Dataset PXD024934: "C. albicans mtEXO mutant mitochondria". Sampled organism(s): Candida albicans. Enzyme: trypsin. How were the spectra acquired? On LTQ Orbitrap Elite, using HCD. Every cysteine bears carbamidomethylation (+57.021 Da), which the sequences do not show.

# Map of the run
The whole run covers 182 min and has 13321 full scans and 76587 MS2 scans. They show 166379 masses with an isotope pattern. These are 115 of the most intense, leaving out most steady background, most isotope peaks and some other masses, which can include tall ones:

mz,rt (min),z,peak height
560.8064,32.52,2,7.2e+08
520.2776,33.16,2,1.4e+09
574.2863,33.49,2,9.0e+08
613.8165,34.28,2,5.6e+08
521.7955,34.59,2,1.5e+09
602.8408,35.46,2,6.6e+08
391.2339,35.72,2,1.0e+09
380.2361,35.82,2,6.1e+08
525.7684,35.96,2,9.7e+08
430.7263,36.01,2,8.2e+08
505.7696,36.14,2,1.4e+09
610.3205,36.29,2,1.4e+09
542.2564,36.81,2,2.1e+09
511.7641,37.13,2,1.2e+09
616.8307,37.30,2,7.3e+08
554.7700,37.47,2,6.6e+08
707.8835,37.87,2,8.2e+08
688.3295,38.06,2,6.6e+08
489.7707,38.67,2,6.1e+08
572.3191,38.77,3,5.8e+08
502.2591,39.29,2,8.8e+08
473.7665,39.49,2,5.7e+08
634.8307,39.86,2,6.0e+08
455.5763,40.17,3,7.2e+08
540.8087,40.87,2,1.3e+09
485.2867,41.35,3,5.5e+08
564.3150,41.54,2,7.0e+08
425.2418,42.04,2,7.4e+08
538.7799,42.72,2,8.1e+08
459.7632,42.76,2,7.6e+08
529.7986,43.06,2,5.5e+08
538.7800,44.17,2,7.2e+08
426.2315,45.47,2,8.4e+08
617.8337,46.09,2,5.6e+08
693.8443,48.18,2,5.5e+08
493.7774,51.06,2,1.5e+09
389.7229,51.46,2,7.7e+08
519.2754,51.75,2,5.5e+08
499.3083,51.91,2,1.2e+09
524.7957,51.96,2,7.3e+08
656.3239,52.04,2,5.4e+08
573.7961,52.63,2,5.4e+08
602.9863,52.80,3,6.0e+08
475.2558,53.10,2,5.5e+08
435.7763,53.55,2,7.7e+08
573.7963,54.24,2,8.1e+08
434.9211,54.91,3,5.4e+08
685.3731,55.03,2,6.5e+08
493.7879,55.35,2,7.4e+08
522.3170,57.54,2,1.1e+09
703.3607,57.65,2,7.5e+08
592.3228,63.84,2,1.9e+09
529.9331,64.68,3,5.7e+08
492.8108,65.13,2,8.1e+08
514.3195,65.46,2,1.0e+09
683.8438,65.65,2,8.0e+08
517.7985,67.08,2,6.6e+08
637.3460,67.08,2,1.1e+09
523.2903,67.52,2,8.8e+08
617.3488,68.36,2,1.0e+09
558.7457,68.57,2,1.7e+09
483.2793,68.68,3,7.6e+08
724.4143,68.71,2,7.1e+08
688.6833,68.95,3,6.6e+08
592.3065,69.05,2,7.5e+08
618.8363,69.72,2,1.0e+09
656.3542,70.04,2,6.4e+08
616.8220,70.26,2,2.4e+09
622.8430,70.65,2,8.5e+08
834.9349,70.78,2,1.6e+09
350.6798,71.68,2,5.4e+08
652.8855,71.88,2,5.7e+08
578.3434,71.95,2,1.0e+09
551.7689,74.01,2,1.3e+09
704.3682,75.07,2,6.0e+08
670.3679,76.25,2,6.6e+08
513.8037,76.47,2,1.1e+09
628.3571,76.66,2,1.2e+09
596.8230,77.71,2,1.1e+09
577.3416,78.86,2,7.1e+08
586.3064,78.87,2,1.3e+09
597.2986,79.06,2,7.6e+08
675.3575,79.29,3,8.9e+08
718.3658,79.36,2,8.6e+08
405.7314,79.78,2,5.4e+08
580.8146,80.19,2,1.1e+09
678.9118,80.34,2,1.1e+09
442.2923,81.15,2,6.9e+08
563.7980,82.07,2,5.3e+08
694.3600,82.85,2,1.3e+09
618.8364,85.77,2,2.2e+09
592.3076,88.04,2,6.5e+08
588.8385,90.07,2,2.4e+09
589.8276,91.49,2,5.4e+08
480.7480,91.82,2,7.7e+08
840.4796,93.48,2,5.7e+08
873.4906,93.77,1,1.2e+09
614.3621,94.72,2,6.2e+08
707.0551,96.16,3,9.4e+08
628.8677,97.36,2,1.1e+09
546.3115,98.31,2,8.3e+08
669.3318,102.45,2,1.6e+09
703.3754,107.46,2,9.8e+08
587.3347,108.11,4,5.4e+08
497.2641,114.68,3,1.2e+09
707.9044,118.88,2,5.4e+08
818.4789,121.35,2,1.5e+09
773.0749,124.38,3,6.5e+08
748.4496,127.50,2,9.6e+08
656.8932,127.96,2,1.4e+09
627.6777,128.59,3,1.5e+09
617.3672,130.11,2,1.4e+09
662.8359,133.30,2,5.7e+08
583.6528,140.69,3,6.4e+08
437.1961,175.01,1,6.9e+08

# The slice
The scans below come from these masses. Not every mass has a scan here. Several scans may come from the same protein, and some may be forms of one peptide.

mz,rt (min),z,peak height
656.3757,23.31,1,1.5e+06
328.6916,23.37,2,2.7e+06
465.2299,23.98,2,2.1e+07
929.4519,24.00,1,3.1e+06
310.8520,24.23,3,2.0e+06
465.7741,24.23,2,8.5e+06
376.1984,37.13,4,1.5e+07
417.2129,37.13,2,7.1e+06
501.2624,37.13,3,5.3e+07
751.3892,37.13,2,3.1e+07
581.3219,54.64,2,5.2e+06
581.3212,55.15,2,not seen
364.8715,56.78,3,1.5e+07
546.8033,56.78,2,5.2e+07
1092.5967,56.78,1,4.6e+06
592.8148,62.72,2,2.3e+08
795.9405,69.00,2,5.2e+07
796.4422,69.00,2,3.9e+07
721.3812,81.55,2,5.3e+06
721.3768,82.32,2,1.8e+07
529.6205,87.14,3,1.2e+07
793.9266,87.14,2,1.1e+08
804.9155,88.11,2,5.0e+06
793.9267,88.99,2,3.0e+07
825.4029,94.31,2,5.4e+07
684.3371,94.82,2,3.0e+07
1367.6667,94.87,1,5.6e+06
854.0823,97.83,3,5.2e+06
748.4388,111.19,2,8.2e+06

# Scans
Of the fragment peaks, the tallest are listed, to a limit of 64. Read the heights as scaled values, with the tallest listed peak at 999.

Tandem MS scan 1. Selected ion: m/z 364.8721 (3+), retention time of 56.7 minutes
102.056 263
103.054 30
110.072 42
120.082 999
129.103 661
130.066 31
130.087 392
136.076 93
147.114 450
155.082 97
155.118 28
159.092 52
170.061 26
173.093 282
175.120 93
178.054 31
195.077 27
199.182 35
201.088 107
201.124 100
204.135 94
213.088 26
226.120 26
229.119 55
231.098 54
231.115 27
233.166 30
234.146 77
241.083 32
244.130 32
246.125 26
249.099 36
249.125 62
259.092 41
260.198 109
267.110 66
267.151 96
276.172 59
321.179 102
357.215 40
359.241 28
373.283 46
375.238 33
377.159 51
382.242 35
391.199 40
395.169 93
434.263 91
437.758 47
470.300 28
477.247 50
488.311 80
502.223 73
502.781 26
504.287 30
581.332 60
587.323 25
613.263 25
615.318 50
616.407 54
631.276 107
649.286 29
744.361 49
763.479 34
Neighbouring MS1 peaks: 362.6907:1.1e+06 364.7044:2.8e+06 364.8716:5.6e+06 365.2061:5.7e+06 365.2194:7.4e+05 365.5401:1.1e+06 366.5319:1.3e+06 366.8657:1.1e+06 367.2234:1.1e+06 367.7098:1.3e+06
Assignment: AEEFKDIIK, probability 99%
From: fumarate hydratase (FOB64_001628, A0A8H6C4P0)
Labelled peaks: 102.056 [immonium E] | 120.082 [immonium F] | 129.103 [y1-H2O+] | 130.087 [y1-NH3+] | 147.114 [y1+] | 173.093 [a2+] | 201.088 [b2+] | 201.124 [int. DI-CO] | 229.119 [int. DI] | 231.098 [int. EE-CO] | 241.083 [int. EE-H2O] | 244.130 [int. KD] | 259.092 [int. EE] | 260.198 [y2+] | 276.172 [int. FK] | 357.215 [int. KDI] | 373.283 [y3+] | 382.242 [y6++] | 391.199 [int. FKD] | 437.758 [y7-H2O++] | 470.300 [y4-H2O+] | 488.311 [y4+] | 504.287 [int. FKDI] | 616.407 [y5+] | 763.479 [y6+]

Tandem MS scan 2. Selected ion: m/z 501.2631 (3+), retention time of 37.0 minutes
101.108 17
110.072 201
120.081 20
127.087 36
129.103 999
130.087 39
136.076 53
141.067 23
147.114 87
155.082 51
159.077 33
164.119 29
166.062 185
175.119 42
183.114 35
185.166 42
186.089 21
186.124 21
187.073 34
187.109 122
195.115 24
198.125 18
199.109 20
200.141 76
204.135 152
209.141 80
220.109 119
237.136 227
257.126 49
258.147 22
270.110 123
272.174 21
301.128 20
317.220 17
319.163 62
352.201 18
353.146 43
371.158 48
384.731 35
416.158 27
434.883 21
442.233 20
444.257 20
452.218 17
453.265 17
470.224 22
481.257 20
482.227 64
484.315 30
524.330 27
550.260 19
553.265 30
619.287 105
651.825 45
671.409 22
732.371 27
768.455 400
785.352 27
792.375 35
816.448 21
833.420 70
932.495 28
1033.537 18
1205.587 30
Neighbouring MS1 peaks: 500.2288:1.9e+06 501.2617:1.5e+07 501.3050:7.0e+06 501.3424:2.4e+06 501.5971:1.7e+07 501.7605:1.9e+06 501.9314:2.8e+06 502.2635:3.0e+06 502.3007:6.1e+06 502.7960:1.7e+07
Assignment: AKPGDTVTIHYDGK, probability 99%
From: FK506-binding protein 1 (RBP1, P28870)
Labelled peaks: 101.108 [immonium K] | 110.072 [immonium H] | 129.103 [y1-H2O+] | 130.087 [y1-NH3+] | 136.076 [immonium Y] | 147.114 [y1+] | 183.114 [b2-NH3+] | 186.124 [y2-H2O+] | 187.109 [y2-NH3+] | 200.141 [b2+] | 204.135 [y2+] | 270.110 [int. PGD] | 319.163 [y3+] | 352.201 [int. TIH] | 371.158 [int. PGDT] | 416.158 [int. HYD] | 434.883 [y12+++] | 452.218 [b5-NH3+] | 470.224 [int. PGDTV] | 482.227 [y4+] | 553.265 [b6-NH3+] | 619.287 [y5+] | 651.825 [y12++] | 732.371 [y6+] | 833.420 [y7+] | 932.495 [y8+] | 1033.537 [y9+] | 1205.587 [y11+]

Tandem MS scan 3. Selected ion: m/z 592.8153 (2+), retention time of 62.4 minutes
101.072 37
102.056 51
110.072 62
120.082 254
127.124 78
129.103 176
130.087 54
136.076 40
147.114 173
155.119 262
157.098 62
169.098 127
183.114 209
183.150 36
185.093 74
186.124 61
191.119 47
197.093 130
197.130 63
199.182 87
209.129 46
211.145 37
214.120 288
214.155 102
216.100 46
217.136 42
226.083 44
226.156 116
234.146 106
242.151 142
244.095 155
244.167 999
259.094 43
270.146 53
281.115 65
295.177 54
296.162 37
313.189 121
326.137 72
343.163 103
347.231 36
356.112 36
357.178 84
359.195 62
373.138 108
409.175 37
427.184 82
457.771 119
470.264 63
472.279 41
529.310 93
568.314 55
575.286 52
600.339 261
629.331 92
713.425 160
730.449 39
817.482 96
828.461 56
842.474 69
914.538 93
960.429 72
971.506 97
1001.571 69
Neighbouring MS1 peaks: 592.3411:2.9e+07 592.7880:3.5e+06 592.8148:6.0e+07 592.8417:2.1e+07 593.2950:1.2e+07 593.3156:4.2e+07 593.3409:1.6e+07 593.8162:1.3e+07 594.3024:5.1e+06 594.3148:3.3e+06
Assignment: VNEELGALDPK, probability 99%
From: fumarate hydratase (FOB64_001628, A0A8H6C4P0)
Labelled peaks: 102.056 [immonium E] | 129.103 [y1-H2O+] | 130.087 [y1-NH3+] | 147.114 [y1+] | 186.124 [a2+] | 197.093 [b2-NH3+] | 214.120 [b2+] | 226.156 [y2-H2O+] | 242.151 [int. LGA] | 244.167 [y2+] | 326.137 [b3-NH3+] | 343.163 [b3+] | 357.178 [int. GALD] | 359.195 [y3+] | 373.138 [int. NEE] | 472.279 [y4+] | 600.339 [y6+] | 713.425 [y7+] | 842.474 [y8+] | 971.506 [y9+]

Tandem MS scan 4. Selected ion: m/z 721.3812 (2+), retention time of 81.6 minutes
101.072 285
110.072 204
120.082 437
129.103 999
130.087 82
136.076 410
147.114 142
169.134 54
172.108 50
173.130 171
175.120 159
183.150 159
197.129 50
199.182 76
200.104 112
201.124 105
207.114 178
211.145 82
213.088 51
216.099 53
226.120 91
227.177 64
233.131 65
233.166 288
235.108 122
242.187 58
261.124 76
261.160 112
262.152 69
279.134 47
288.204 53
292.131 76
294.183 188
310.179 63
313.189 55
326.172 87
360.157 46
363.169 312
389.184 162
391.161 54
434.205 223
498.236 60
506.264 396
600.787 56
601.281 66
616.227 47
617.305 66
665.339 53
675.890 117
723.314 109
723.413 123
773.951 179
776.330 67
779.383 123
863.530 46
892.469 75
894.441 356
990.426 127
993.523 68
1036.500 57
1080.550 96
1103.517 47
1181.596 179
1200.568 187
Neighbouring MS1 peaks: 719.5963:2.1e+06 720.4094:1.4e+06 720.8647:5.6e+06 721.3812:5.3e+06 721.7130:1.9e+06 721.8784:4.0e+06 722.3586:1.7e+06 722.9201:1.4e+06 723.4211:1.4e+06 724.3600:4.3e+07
Assignment: FITSTINFQNTR, probability 95%
From: fumarate hydratase (FOB64_001628, A0A8H6C4P0)
Labelled peaks: 101.072 [immonium Q] | 120.082 [immonium F] | 175.120 [y1+] | 233.166 [a2+] | 261.160 [b2+] | 665.339 [y5+] | 779.383 [y6+] | 892.469 [y7+] | 993.523 [y8+] | 1080.550 [y9+] | 1181.596 [y10+]

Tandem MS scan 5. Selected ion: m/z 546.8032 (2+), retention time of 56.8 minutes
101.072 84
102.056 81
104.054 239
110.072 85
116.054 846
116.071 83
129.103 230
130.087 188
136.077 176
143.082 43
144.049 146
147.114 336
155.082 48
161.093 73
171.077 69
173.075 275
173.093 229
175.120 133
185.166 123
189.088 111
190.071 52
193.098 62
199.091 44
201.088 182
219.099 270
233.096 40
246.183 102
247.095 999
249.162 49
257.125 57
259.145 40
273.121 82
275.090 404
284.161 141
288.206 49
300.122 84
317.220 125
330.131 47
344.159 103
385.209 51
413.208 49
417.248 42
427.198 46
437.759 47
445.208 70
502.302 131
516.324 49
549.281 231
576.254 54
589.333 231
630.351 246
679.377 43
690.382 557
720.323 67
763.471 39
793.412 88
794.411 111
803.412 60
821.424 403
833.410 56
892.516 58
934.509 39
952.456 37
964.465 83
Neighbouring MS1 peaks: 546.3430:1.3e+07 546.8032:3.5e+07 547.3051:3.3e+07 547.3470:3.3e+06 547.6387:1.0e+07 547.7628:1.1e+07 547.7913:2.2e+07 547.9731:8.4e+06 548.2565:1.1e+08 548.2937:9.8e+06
The same neutral mass as scan 1, at another charge and at about the same time. Recurring here: that scan's b2+, y1+ and y6+.
Assignment: AEEFKDIIK, probability 90%
From: fumarate hydratase (FOB64_001628, A0A8H6C4P0)
Labelled peaks: 102.056 [immonium E] | 129.103 [y1-H2O+] | 130.087 [y1-NH3+] | 147.114 [y1+] | 173.093 [a2+] | 201.088 [b2+] | 330.131 [b3+] | 437.759 [y7-H2O++] | 720.323 [b6+] | 763.471 [y6+] | 833.410 [b7+] | 892.516 [y7+]

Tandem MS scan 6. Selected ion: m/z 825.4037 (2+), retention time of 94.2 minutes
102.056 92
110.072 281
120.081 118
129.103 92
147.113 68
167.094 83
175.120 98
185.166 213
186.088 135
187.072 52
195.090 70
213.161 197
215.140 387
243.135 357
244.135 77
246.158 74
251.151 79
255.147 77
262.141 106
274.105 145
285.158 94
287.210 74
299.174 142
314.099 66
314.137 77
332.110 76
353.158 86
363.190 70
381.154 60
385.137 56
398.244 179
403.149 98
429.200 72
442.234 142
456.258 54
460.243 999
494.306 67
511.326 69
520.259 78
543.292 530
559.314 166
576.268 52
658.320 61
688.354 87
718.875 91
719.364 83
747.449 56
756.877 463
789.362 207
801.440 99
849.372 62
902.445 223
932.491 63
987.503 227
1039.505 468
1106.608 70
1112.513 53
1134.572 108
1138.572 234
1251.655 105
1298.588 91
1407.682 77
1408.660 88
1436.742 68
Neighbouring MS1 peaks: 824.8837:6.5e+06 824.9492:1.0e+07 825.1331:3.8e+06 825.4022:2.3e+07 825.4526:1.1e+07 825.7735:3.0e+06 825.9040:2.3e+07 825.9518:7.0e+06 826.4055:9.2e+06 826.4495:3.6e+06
Assignment: IESDAFGEIEVPTDK, probability 99%
From: fumarate hydratase (FOB64_001628, A0A8H6C4P0)
Labelled peaks: 102.056 [immonium E] | 120.081 [immonium F] | 129.103 [y1-H2O+] | 147.113 [y1+] | 215.140 [a2+] | 243.135 [b2+] | 262.141 [y2+] | 274.105 [int. SDA] | 314.099 [int. ESD-H2O] | 314.137 [int. PTD] | 332.110 [int. ESD] | 363.190 [y3+] | 403.149 [int. ESDA] | 429.200 [int. GEIE] | 442.234 [y4-H2O+] | 460.243 [y4+] | 559.314 [y5+] | 688.354 [y6+] | 801.440 [y7+] | 849.372 [b8+] | 987.503 [y9+] | 1134.572 [y10+] | 1407.682 [y13+]

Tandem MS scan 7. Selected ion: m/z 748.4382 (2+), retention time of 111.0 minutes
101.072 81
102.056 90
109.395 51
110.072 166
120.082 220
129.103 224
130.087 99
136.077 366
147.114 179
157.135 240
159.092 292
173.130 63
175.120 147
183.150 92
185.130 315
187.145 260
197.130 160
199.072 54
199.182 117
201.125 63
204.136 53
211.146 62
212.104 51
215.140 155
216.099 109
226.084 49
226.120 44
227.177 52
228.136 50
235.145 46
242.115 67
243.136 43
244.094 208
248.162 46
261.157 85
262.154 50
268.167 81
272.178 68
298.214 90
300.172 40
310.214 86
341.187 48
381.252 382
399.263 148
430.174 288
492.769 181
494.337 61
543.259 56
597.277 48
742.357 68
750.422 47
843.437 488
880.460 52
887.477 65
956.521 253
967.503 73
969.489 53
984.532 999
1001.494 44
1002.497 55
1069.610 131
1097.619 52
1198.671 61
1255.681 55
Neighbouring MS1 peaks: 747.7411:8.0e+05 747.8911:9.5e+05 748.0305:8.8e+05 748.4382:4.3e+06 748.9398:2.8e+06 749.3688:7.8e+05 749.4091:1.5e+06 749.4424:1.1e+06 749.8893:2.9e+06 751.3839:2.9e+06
Assignment: AILTIPPNLAYGPR, probability 90%
From: FK506-binding protein 1 (RBP1, P28870)
Labelled peaks: 136.077 [immonium Y] | 157.135 [a2+] | 175.120 [y1+] | 185.130 [b2+] | 298.214 [b3+] | 381.252 [b4-H2O+] | 399.263 [b4+] | 492.769 [y9++] | 494.337 [b5-H2O+] | 887.477 [y8+] | 967.503 [y9-NH3+] | 984.532 [y9+] | 1097.619 [y10+] | 1198.671 [y11+]

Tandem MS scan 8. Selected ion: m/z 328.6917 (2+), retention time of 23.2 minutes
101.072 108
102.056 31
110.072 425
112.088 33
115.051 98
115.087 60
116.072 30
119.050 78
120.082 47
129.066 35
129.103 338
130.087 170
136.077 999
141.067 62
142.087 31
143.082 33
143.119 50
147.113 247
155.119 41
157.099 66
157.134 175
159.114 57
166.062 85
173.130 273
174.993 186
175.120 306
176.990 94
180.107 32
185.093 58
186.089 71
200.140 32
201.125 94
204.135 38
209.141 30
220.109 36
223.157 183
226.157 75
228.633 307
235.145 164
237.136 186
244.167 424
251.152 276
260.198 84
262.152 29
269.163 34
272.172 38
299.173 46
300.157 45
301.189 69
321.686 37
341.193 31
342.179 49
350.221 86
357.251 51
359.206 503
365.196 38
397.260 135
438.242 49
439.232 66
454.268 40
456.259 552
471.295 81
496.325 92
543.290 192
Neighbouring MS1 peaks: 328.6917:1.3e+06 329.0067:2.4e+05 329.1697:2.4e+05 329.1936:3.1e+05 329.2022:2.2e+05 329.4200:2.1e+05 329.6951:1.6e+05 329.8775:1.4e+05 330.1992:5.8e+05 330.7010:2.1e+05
Assignment: GGANLPK, probability 90%
From: FK506-binding protein 1 (RBP1, P28870)
Labelled peaks: 115.051 [b2+] | 129.103 [y1-H2O+] | 130.087 [y1-NH3+] | 147.113 [y1+] | 186.089 [b3+] | 226.157 [y2-H2O+] | 244.167 [y2+] | 357.251 [y3+] | 454.268 [y4-NH3+] | 471.295 [y4+]

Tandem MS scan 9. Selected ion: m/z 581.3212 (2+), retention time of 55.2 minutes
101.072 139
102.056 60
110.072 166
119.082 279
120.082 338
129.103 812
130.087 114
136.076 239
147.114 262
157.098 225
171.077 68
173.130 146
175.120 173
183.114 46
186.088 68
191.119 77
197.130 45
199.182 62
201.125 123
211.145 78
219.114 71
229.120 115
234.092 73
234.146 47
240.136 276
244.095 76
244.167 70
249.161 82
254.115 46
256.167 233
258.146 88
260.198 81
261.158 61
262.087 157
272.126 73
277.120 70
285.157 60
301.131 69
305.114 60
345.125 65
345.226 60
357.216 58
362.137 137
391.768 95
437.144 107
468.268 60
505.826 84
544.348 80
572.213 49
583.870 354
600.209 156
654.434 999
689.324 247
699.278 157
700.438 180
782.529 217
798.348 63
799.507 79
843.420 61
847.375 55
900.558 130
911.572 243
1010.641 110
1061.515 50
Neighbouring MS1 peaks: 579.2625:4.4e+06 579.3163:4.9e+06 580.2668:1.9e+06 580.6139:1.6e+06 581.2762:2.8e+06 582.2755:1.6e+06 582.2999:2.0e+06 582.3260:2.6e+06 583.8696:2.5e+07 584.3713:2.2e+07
Assignment: TCTVGVGQVIK, probability 90%
From: FK506-binding protein 1 (RBP1, P28870)
Labelled peaks: 101.072 [immonium Q] | 129.103 [y1-H2O+] | 130.087 [y1-NH3+] | 147.114 [y1+] | 234.092 [a2+] | 260.198 [y2+] | 262.087 [b2+] | 345.125 [b3-H2O+] | 544.348 [y5+] | 700.438 [y7+] | 799.507 [y8+] | 900.558 [y9+]

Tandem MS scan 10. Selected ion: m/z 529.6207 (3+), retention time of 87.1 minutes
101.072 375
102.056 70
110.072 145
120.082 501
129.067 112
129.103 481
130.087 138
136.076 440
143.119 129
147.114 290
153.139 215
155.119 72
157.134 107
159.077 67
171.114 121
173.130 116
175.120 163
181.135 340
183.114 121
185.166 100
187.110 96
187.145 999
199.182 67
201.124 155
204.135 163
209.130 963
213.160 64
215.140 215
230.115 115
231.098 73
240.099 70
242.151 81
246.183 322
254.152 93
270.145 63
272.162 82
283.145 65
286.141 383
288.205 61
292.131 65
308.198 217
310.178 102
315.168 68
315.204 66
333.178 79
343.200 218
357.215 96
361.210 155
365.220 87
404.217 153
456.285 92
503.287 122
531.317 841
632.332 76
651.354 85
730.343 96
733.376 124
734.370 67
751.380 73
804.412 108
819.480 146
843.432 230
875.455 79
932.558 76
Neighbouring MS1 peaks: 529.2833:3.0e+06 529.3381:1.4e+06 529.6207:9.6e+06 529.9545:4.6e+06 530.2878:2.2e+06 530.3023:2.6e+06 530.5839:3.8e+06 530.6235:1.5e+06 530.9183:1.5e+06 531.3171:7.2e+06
Assignment: LSAAIQQAATEVAEGK, probability 99%
From: fumarate hydratase (FOB64_001628, A0A8H6C4P0)
Labelled peaks: 101.072 [immonium Q] | 102.056 [immonium E] | 129.103 [y1-H2O+] | 130.087 [y1-NH3+] | 147.114 [y1+] | 173.130 [a2+] | 183.114 [b2-H2O+] | 187.110 [y2-NH3+] | 201.124 [b2+] | 204.135 [y2+] | 230.115 [int. SAA] | 254.152 [b3-H2O+] | 272.162 [b3+] | 315.168 [y3-H2O+] | 315.204 [a4+] | 333.178 [y3+] | 343.200 [b4+] | 404.217 [y4+] | 456.285 [b5+] | 503.287 [y5+] | 632.332 [y6+] | 733.376 [y7+] | 804.412 [y8+] | 875.455 [y9+]

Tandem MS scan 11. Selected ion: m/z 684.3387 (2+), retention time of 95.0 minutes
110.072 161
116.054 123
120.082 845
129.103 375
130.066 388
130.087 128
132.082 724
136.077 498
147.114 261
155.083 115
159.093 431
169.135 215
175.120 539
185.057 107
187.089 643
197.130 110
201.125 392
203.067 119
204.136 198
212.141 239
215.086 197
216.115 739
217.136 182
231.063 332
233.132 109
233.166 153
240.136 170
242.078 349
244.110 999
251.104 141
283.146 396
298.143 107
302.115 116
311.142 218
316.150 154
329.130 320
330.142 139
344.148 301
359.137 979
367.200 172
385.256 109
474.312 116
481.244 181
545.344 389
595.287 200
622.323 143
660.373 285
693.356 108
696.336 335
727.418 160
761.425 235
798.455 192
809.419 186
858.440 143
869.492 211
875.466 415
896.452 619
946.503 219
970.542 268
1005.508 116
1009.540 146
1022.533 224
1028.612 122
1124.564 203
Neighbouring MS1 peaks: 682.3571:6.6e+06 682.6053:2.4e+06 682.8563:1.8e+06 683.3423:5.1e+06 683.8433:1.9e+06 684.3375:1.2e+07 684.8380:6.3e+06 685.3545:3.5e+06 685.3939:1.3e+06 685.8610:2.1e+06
Assignment: GWDISLTNNYGK, probability 99%
From: FK506-binding protein 1 (RBP1, P28870)
Labelled peaks: 129.103 [y1-H2O+] | 130.087 [y1-NH3+] | 136.077 [immonium Y] | 147.114 [y1+] | 159.093 [immonium W] | 204.136 [y2+] | 216.115 [a2+] | 244.110 [b2+] | 298.143 [int. DIS-H2O] | 316.150 [int. DIS] | 330.142 [int. TNN] | 359.137 [b3+] | 367.200 [y3+] | 481.244 [y4+] | 595.287 [y5+] | 696.336 [y6+] | 809.419 [y7+] | 896.452 [y8+] | 1009.540 [y9+] | 1124.564 [y10+]

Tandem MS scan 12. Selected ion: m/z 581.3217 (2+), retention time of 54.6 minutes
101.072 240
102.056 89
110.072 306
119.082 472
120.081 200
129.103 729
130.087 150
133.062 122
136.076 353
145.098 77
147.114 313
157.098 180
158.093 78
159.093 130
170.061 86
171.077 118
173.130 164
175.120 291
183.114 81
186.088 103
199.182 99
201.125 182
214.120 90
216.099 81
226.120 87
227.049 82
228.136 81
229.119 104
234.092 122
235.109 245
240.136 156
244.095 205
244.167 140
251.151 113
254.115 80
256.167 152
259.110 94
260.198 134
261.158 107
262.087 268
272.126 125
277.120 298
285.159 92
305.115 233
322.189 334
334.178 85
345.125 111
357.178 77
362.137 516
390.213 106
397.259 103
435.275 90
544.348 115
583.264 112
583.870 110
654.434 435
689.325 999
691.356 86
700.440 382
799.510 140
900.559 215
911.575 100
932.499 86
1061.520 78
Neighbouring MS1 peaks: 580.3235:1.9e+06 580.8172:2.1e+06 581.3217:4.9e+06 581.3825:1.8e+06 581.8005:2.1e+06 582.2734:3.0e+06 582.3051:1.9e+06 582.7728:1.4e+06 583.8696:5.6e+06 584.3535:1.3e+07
Same precursor as scan 9. The peaks in common include scan 9's b2+, y1+, y2+, y5+, y7+, y8+ and y9+.
Assignment: TCTVGVGQVIK, probability 99%
From: FK506-binding protein 1 (RBP1, P28870)
Labelled peaks: 101.072 [immonium Q] | 129.103 [y1-H2O+] | 130.087 [y1-NH3+] | 147.114 [y1+] | 234.092 [a2+] | 260.198 [y2+] | 262.087 [b2+] | 345.125 [b3-H2O+] | 544.348 [y5+] | 700.440 [y7+] | 799.510 [y8+] | 900.559 [y9+]

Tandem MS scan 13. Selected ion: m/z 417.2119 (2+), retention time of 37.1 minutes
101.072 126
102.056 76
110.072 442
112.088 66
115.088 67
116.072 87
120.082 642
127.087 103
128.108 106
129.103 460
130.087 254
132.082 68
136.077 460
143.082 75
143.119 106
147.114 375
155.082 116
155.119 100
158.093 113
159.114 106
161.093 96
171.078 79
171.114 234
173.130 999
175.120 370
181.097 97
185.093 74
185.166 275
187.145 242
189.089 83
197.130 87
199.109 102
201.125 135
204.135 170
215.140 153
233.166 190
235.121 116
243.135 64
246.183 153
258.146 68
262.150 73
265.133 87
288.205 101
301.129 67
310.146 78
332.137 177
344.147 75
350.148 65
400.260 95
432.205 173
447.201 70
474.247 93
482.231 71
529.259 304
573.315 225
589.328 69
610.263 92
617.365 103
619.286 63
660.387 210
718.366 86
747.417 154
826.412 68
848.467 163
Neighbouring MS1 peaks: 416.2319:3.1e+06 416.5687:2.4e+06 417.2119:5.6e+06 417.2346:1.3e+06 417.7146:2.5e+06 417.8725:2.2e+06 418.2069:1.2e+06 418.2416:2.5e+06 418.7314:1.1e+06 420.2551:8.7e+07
Relative to scan 2, this peptide measures about 668.36 Da lighter. The two peak together, so the shorter may have broken off the longer in the ion source. Shared peaks include that scan's y1+, y2+, y4+ and y5+.
Assignment: TIHYDGK, probability 55%; alternatively another sequence or form, probability 45%
From: FK506-binding protein 1 (RBP1, P28870), if the peptide is right
Labelled peaks: 110.072 [immonium H] | 129.103 [y1-H2O+] | 130.087 [y1-NH3+] | 136.077 [immonium Y] | 147.114 [y1+] | 187.145 [a2+] | 197.130 [b2-H2O+] | 204.135 [y2+] | 215.140 [b2+] | 310.146 [y5++] | 482.231 [y4+] | 619.286 [y5+]

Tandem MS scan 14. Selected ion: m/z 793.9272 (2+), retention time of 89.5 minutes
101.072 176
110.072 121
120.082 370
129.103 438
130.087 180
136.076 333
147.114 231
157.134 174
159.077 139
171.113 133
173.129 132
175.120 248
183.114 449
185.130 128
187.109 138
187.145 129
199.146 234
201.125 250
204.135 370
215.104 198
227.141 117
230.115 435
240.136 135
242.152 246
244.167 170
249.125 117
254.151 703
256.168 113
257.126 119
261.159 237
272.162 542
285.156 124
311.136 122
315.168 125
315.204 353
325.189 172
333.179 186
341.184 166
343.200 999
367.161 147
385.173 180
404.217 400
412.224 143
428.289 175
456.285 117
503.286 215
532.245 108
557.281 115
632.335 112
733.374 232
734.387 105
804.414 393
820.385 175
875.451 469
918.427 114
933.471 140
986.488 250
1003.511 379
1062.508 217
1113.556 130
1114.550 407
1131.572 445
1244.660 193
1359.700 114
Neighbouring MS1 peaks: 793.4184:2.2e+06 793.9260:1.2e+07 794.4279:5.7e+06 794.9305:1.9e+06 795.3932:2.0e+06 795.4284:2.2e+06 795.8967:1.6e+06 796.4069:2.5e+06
The same neutral mass as scan 10, in a different charge state, but 2 min later. Shared peaks include scan 10's y2+, y3+, y4+, y5+, y6+, y7+, y8+ and y9+.
Assignment: LSAAIQQAATEVAEGK, probability 99%
From: fumarate hydratase (FOB64_001628, A0A8H6C4P0)
Labelled peaks: 101.072 [immonium Q] | 129.103 [y1-H2O+] | 130.087 [y1-NH3+] | 147.114 [y1+] | 157.134 [int. AI-CO] | 159.077 [int. SA] | 171.113 [int. VA] | 173.129 [a2+] | 183.114 [b2-H2O+] | 185.130 [int. AI] | 187.109 [y2-NH3+] | 201.125 [b2+] | 204.135 [y2+] | 230.115 [int. SAA] | 242.152 [int. IQ] | 244.167 [a3+] | 254.151 [b3-H2O+] | 256.168 [int. AAI] | 257.126 [int. QQ] | 272.162 [b3+] | 315.168 [y3-H2O+] | 315.204 [a4+] | 325.189 [b4-H2O+] | 333.179 [y3+] | 343.200 [b4+] | 404.217 [y4+] | 428.289 [a5+] | 456.285 [b5+] | 503.286 [y5+] | 557.281 [y11-H2O++] | 632.335 [y6+] | 733.374 [y7+] | 804.414 [y8+] | 875.451 [y9+] | 986.488 [y10-NH3+] | 1003.511 [y10+] | 1113.556 [y11-H2O+] | 1114.550 [y11-NH3+] | 1131.572 [y11+] | 1244.660 [y12+]

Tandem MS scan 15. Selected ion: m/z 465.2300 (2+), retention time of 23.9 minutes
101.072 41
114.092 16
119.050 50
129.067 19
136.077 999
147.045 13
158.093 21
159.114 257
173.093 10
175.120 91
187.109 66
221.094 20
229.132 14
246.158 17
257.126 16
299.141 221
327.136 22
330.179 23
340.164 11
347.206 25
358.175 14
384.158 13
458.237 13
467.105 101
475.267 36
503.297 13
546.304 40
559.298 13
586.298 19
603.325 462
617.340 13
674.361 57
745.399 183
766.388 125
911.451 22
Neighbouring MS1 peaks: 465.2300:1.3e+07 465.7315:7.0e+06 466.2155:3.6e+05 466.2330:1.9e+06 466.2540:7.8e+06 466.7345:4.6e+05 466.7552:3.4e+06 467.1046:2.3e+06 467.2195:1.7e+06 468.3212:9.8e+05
Assignment: YYGAQTAR, probability 99%
From: fumarate hydratase (FOB64_001628, A0A8H6C4P0)
Labelled peaks: 101.072 [immonium Q] | 129.067 [int. GA] | 136.077 [immonium Y] | 158.093 [y1-NH3+] | 173.093 [int. TA] | 175.120 [y1+] | 221.094 [int. YG] | 229.132 [y2-NH3+] | 246.158 [y2+] | 257.126 [int. GAQ] | 299.141 [a2+] | 327.136 [b2+] | 330.179 [y3-NH3+] | 347.206 [y3+] | 358.175 [int. GAQT] | 384.158 [b3+] | 458.237 [y4-NH3+] | 475.267 [y4+] | 546.304 [y5+] | 586.298 [y6-NH3+] | 603.325 [y6+] | 766.388 [y7+]

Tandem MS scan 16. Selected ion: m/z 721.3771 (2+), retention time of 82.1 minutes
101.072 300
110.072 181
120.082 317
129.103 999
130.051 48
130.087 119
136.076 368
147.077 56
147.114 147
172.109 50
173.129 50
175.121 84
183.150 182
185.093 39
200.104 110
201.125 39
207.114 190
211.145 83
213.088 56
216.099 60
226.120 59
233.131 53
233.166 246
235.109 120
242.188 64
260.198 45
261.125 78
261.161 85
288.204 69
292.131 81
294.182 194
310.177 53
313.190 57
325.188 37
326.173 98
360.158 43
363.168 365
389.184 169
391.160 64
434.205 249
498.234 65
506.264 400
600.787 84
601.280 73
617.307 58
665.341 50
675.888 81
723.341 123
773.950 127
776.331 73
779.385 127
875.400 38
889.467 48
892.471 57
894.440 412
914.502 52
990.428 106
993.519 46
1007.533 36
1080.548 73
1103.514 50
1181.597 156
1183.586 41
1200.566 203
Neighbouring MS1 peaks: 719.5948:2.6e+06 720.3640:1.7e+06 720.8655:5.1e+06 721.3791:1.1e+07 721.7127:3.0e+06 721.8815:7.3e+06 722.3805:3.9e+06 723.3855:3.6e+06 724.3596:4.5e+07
The same precursor as scan 4. The peaks in common include scan 4's b2+, y1+, y5+, y6+, y7+, y8+, y9+ and y10+.
Assignment: FITSTINFQNTR, probability 90%
From: fumarate hydratase (FOB64_001628, A0A8H6C4P0)
Labelled peaks: 101.072 [immonium Q] | 120.082 [immonium F] | 175.121 [y1+] | 233.166 [a2+] | 261.161 [b2+] | 665.341 [y5+] | 779.385 [y6+] | 892.471 [y7+] | 993.519 [y8+] | 1080.548 [y9+] | 1181.597 [y10+]

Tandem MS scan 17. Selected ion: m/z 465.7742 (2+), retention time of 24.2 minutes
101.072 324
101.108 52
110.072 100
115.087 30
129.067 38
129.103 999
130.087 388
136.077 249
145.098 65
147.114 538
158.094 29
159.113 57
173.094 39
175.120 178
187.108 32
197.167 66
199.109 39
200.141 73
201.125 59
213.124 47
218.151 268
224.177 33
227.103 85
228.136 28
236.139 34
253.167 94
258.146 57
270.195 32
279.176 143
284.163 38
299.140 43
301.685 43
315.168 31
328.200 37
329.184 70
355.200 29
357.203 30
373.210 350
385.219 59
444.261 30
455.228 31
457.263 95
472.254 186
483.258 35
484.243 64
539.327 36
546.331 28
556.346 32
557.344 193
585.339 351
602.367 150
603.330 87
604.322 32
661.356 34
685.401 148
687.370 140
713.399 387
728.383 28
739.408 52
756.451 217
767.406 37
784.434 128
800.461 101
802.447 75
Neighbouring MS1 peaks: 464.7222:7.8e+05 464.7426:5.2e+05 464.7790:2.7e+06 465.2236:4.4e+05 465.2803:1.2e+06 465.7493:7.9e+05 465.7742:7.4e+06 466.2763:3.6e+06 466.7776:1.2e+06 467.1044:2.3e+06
Assignment: LRDSLQAK, probability 99%
From: fumarate hydratase (FOB64_001628, A0A8H6C4P0)
Labelled peaks: 101.072 [immonium Q] | 101.108 [immonium K] | 129.103 [y1-H2O+] | 130.087 [y1-NH3+] | 147.114 [y1+] | 200.141 [y2-H2O+] | 201.125 [y2-NH3+] | 218.151 [y2+] | 253.167 [b2-NH3+] | 270.195 [b2+] | 328.200 [y3-H2O+] | 329.184 [y3-NH3+] | 357.203 [b6++] | 385.219 [b3+] | 444.261 [a4+] | 455.228 [b4-NH3+] | 457.263 [p-NH3++] | 472.254 [b4+] | 546.331 [y5+] | 557.344 [a5+] | 585.339 [b5+] | 661.356 [y6+] | 685.401 [a6+] | 713.399 [b6+] | 767.406 [b7-NH3+] | 784.434 [b7+]

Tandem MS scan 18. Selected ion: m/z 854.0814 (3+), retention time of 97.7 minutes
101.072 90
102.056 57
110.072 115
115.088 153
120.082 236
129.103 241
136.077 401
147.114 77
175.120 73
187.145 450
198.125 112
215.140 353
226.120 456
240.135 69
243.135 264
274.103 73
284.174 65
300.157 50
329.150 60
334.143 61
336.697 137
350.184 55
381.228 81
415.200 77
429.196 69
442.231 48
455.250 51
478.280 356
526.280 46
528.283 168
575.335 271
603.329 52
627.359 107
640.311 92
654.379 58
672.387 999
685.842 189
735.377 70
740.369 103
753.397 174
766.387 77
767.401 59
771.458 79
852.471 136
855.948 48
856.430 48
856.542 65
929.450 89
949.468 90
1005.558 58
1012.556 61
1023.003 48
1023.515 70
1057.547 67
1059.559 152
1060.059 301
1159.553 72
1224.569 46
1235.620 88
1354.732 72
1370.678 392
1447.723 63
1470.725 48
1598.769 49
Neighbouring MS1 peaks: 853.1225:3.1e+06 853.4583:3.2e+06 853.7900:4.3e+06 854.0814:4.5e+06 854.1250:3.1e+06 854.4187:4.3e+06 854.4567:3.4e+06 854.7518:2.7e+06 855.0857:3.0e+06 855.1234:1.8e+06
Against scan 6, the neutral mass is about 910.43 Da heavier. Shared peaks include that scan's b2+. Shifted by that mass: that scan's y1+ to 1057.547 (y9+ here), y4+ to 1370.678 (y12+ here), y6+ to 1598.769 (y14+ here).
Assignment: IESDAFGEIEVPTDKYYGAQTAR, probability 99%
From: fumarate hydratase (FOB64_001628, A0A8H6C4P0)
Labelled peaks: 101.072 [immonium Q] | 102.056 [immonium E] | 120.082 [immonium F] | 136.077 [immonium Y] | 175.120 [y1+] | 215.140 [a2+] | 243.135 [b2+] | 274.103 [int. SDA] | 300.157 [int. GEI] | 334.143 [int. DAF] | 442.231 [int. PTDK] | 528.283 [y5-H2O+] | 603.329 [y6+] | 685.842 [y12++] | 735.377 [y13++] | 766.387 [y7+] | 856.430 [y15++] | 929.450 [y8+] | 949.468 [y17++] | 1023.003 [y18++] | 1057.547 [y9+] | 1159.553 [y21++] | 1370.678 [y12+] | 1598.769 [y14+]
Further peaks fit a co-eluting peptide: TIPQPPGYIVGTVNDAYVPPPPHK (3+, m/z 853.12): 147.114 [y1+] | 284.174 [y2+] | 381.228 [y3+] | 478.280 [y4+] | 575.335 [y5+] | 672.387 [y6+] | 771.458 [y7+] | 1005.558 [y9+]

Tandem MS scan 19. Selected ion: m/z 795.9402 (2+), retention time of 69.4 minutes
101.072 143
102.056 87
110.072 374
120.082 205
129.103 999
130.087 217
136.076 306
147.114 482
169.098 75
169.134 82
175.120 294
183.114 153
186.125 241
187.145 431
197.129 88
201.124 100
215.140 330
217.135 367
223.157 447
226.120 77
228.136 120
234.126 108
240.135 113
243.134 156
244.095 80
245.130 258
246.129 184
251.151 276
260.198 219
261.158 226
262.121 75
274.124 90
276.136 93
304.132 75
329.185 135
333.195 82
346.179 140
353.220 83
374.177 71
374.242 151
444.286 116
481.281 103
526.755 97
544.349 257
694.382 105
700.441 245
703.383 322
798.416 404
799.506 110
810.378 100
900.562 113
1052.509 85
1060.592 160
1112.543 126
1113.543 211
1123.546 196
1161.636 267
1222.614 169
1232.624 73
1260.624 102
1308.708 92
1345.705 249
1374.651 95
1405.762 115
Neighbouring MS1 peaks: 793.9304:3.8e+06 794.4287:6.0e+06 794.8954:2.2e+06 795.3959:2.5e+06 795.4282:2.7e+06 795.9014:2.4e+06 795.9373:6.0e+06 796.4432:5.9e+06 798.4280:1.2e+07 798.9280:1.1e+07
Compared with scan 12, this peptide measures about 429.24 Da heavier. Recurring here: that scan's y1+, y2+, y5+, y7+, y8+ and y9+.
Assignment: GKPFTCTVGVGQVIK, probability 99%
From: FK506-binding protein 1 (RBP1, P28870)
Labelled peaks: 101.072 [immonium Q] | 120.082 [immonium F] | 129.103 [y1-H2O+] | 130.087 [y1-NH3+] | 147.114 [y1+] | 169.098 [b2-NH3+] | 186.125 [b2+] | 260.198 [y2+] | 346.179 [int. PFT] | 544.349 [y5+] | 694.382 [y13-H2O++] | 700.441 [y7+] | 703.383 [y13++] | 799.506 [y8+] | 900.562 [y9+] | 1060.592 [y10+] | 1161.636 [y11+] | 1232.624 [b12+] | 1308.708 [y12+] | 1405.762 [y13+]

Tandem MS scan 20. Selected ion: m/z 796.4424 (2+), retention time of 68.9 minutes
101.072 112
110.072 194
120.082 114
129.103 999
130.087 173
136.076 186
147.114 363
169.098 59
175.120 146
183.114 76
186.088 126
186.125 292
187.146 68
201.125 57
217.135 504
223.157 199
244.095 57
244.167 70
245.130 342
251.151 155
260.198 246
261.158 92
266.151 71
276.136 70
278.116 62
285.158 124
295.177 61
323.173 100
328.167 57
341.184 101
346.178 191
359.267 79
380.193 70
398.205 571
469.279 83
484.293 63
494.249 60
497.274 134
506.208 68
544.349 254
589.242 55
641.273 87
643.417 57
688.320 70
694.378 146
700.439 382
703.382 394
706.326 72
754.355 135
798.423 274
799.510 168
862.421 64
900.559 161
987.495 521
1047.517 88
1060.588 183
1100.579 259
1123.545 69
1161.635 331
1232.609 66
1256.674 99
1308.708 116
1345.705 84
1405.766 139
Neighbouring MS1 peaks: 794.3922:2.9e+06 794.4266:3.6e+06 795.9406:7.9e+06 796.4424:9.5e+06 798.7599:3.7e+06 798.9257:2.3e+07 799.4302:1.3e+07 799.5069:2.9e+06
Assignment: GKPFTCTVGVGQVIK selected as M+1, probability 99%
From: FK506-binding protein 1 (RBP1, P28870)
Labelled peaks: 101.072 [immonium Q] | 120.082 [immonium F] | 129.103 [y1-H2O+] | 130.087 [y1-NH3+] | 147.114 [y1+] | 169.098 [b2-NH3+] | 186.125 [b2+] | 260.198 [y2+] | 266.151 [b3-NH3+] | 285.158 [int. VGQ] | 328.167 [int. PFT-H2O] | 346.178 [int. PFT] | 359.267 [y3+] | 506.208 [int. PFTC] | 544.349 [y5+] | 643.417 [y6+] | 694.378 [y13-H2O++] | 700.439 [y7+] | 703.382 [y13++] | 706.326 [int. PFTCTV] | 799.510 [y8+] | 900.559 [y9+] | 1060.588 [y10+] | 1161.635 [y11+] | 1232.609 [b12+] | 1308.708 [y12+] | 1405.766 [y13+]

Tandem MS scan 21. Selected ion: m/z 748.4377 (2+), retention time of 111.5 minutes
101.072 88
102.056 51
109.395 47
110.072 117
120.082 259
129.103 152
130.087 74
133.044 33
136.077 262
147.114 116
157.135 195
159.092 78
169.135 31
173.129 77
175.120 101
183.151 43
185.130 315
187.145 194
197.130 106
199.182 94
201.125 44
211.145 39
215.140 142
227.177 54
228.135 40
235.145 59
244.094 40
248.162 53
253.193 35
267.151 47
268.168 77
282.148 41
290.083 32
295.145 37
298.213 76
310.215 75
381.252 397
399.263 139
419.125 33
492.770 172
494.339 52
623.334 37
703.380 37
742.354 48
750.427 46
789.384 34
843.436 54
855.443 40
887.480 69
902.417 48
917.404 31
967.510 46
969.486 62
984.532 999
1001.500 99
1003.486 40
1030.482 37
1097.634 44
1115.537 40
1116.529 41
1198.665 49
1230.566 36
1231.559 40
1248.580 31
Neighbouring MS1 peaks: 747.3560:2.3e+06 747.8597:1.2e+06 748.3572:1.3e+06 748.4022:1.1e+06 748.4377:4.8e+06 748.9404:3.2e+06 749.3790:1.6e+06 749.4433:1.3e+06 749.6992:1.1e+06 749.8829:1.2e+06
Same precursor as scan 7. Shared peaks include scan 7's b2+, b3+, b4+, y1+, y8+, y9+, y9++ and y11+.
Assignment: AILTIPPNLAYGPR, probability 90%
From: FK506-binding protein 1 (RBP1, P28870)
Labelled peaks: 136.077 [immonium Y] | 157.135 [a2+] | 175.120 [y1+] | 183.151 [int. IP-CO] | 185.130 [b2+] | 187.145 [int. LT-CO] | 197.130 [int. LT-H2O] | 199.182 [int. IL-CO] | 211.145 [int. IP] | 215.140 [int. LT] | 227.177 [int. IL] | 228.135 [int. NL] | 298.213 [b3+] | 381.252 [b4-H2O+] | 399.263 [b4+] | 492.770 [y9++] | 494.339 [b5-H2O+] | 887.480 [y8+] | 967.510 [y9-NH3+] | 984.532 [y9+] | 1198.665 [y11+]

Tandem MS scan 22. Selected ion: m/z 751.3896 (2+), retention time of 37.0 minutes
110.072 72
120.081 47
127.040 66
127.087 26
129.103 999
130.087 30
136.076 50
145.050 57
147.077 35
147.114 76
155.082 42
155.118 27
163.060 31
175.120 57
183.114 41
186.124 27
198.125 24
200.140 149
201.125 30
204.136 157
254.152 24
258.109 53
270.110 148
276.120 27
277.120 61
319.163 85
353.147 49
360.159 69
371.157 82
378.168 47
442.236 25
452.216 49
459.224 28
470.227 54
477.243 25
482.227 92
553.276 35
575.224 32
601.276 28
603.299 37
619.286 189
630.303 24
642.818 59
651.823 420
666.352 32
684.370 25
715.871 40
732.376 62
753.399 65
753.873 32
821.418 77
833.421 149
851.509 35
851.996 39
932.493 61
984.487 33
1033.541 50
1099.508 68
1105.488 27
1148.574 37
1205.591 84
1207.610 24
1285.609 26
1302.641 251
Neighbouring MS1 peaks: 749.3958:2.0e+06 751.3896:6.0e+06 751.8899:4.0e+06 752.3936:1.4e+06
Same neutral mass as scan 2, in a different charge state and at about the same time. Recurring here: scan 2's y4+, y5+, y6+, y7+, y8+, y9+, y11+ and y12++.
Assignment: AKPGDTVTIHYDGK, probability 99%
From: FK506-binding protein 1 (RBP1, P28870)
Labelled peaks: 110.072 [immonium H] | 127.087 [int. PG-CO] | 129.103 [y1-H2O+] | 130.087 [y1-NH3+] | 136.076 [immonium Y] | 147.114 [y1+] | 155.082 [int. PG] | 183.114 [b2-NH3+] | 186.124 [y2-H2O+] | 200.140 [b2+] | 201.125 [int. TV] | 204.136 [y2+] | 270.110 [int. PGD] | 319.163 [y3+] | 371.157 [int. PGDT] | 452.216 [b5-NH3+] | 470.227 [int. PGDTV] | 482.227 [y4+] | 601.276 [y5-H2O+] | 603.299 [y11++] | 619.286 [y5+] | 642.818 [y12-H2O++] | 651.823 [y12++] | 715.871 [y13++] | 732.376 [y6+] | 833.421 [y7+] | 932.493 [y8+] | 1033.541 [y9+] | 1148.574 [y10+] | 1205.591 [y11+] | 1285.609 [y12-NH3+] | 1302.641 [y12+]

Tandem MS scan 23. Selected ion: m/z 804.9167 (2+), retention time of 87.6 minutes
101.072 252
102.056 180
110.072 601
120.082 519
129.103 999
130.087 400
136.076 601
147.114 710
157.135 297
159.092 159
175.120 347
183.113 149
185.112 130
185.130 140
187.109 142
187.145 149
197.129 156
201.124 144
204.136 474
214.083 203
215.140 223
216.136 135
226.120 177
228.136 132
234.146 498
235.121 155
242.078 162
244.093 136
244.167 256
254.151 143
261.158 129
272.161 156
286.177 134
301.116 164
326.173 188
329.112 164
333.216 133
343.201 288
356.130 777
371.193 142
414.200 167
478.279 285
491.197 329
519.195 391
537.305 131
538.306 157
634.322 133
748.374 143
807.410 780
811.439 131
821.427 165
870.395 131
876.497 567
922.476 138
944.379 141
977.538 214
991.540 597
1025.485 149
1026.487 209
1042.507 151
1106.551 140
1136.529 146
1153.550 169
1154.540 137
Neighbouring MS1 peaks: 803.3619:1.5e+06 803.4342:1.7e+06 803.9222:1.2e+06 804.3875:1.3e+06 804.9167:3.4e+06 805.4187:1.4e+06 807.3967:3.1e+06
Compared with scan 10, this peptide measures about 21.98 Da heavier. Recurring here: scan 10's b2+, b3+, b4+, y1+ and y2+.
Assignment: LSAAIQQAATEVAEGK with a sodium ion in place of a proton (+21.982 Da); the site is not settled, probability 90%
From: fumarate hydratase (FOB64_001628, A0A8H6C4P0)
Labelled peaks: 101.072 [immonium Q] | 102.056 [immonium E] | 129.103 [y1-H2O+] | 130.087 [y1-NH3+] | 147.114 [y1+] | 183.113 [b2-H2O+] | 187.109 [y2-NH3+] | 201.124 [b2+] | 204.136 [y2+] | 244.167 [a3+] | 254.151 [b3-H2O+] | 272.161 [b3+] | 343.201 [b4+] | 748.374 [y15++] | 1025.485 [y10+] | 1106.551 [b11+] | 1136.529 [y11-NH3+] | 1153.550 [y11+]

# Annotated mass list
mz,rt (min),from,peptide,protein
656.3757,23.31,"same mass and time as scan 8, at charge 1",GGANLPK,RBP1
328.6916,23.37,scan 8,GGANLPK,RBP1
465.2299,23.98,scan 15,YYGAQTAR,fumarate hydratase (A0A8H6C4P0)
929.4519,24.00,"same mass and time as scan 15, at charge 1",YYGAQTAR,fumarate hydratase (A0A8H6C4P0)
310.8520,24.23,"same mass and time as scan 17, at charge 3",LRDSLQAK,fumarate hydratase (A0A8H6C4P0)
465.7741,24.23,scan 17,LRDSLQAK,fumarate hydratase (A0A8H6C4P0)
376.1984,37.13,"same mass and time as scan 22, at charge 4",AKPGDTVTIHYDGK,RBP1
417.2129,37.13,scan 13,TIHYDGK (uncertain),"RBP1, if the peptide is right"
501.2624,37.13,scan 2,AKPGDTVTIHYDGK,RBP1
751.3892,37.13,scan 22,AKPGDTVTIHYDGK,RBP1
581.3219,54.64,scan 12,TCTVGVGQVIK,RBP1
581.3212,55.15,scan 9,TCTVGVGQVIK,RBP1
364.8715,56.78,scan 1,AEEFKDIIK,fumarate hydratase (A0A8H6C4P0)
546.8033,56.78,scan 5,AEEFKDIIK,fumarate hydratase (A0A8H6C4P0)
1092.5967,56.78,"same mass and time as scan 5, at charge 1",AEEFKDIIK,fumarate hydratase (A0A8H6C4P0)
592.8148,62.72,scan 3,VNEELGALDPK,fumarate hydratase (A0A8H6C4P0)
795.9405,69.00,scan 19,GKPFTCTVGVGQVIK,RBP1
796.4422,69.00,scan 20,GKPFTCTVGVGQVIK selected as M+1,RBP1
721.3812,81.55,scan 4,FITSTINFQNTR,fumarate hydratase (A0A8H6C4P0)
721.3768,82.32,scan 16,FITSTINFQNTR,fumarate hydratase (A0A8H6C4P0)
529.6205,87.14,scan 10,LSAAIQQAATEVAEGK,fumarate hydratase (A0A8H6C4P0)
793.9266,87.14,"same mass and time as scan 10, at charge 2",LSAAIQQAATEVAEGK,fumarate hydratase (A0A8H6C4P0)
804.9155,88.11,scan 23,LSAAIQQAATEVAEGK with a sodium ion in place of a proton (+21.982 Da) (unlocalised),fumarate hydratase (A0A8H6C4P0)
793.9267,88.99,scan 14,LSAAIQQAATEVAEGK,fumarate hydratase (A0A8H6C4P0)
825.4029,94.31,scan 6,IESDAFGEIEVPTDK,fumarate hydratase (A0A8H6C4P0)
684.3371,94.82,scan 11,GWDISLTNNYGK,RBP1
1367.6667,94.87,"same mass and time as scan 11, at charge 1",GWDISLTNNYGK,RBP1
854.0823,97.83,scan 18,IESDAFGEIEVPTDKYYGAQTAR,fumarate hydratase (A0A8H6C4P0)
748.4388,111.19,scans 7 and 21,AILTIPPNLAYGPR,RBP1

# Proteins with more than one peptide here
- Scans 1, 3, 4, 5, 6, 10, 14, 15, 16, 17, 18 and 23: 8 peptides of fumarate hydratase (FOB64_001628, A0A8H6C4P0). These scans cover residues 17-51, 83-109 and 192-208 of its 489 residues.
- Scans 2, 7, 8, 9, 11, 12, 19, 20, 21 and 22: 6 peptides of FK506-binding protein 1 (RBP1, P28870). These scans cover residues 20-33, 47-80 and 87-100 of its 124 residues. Scan 13 may belong here too.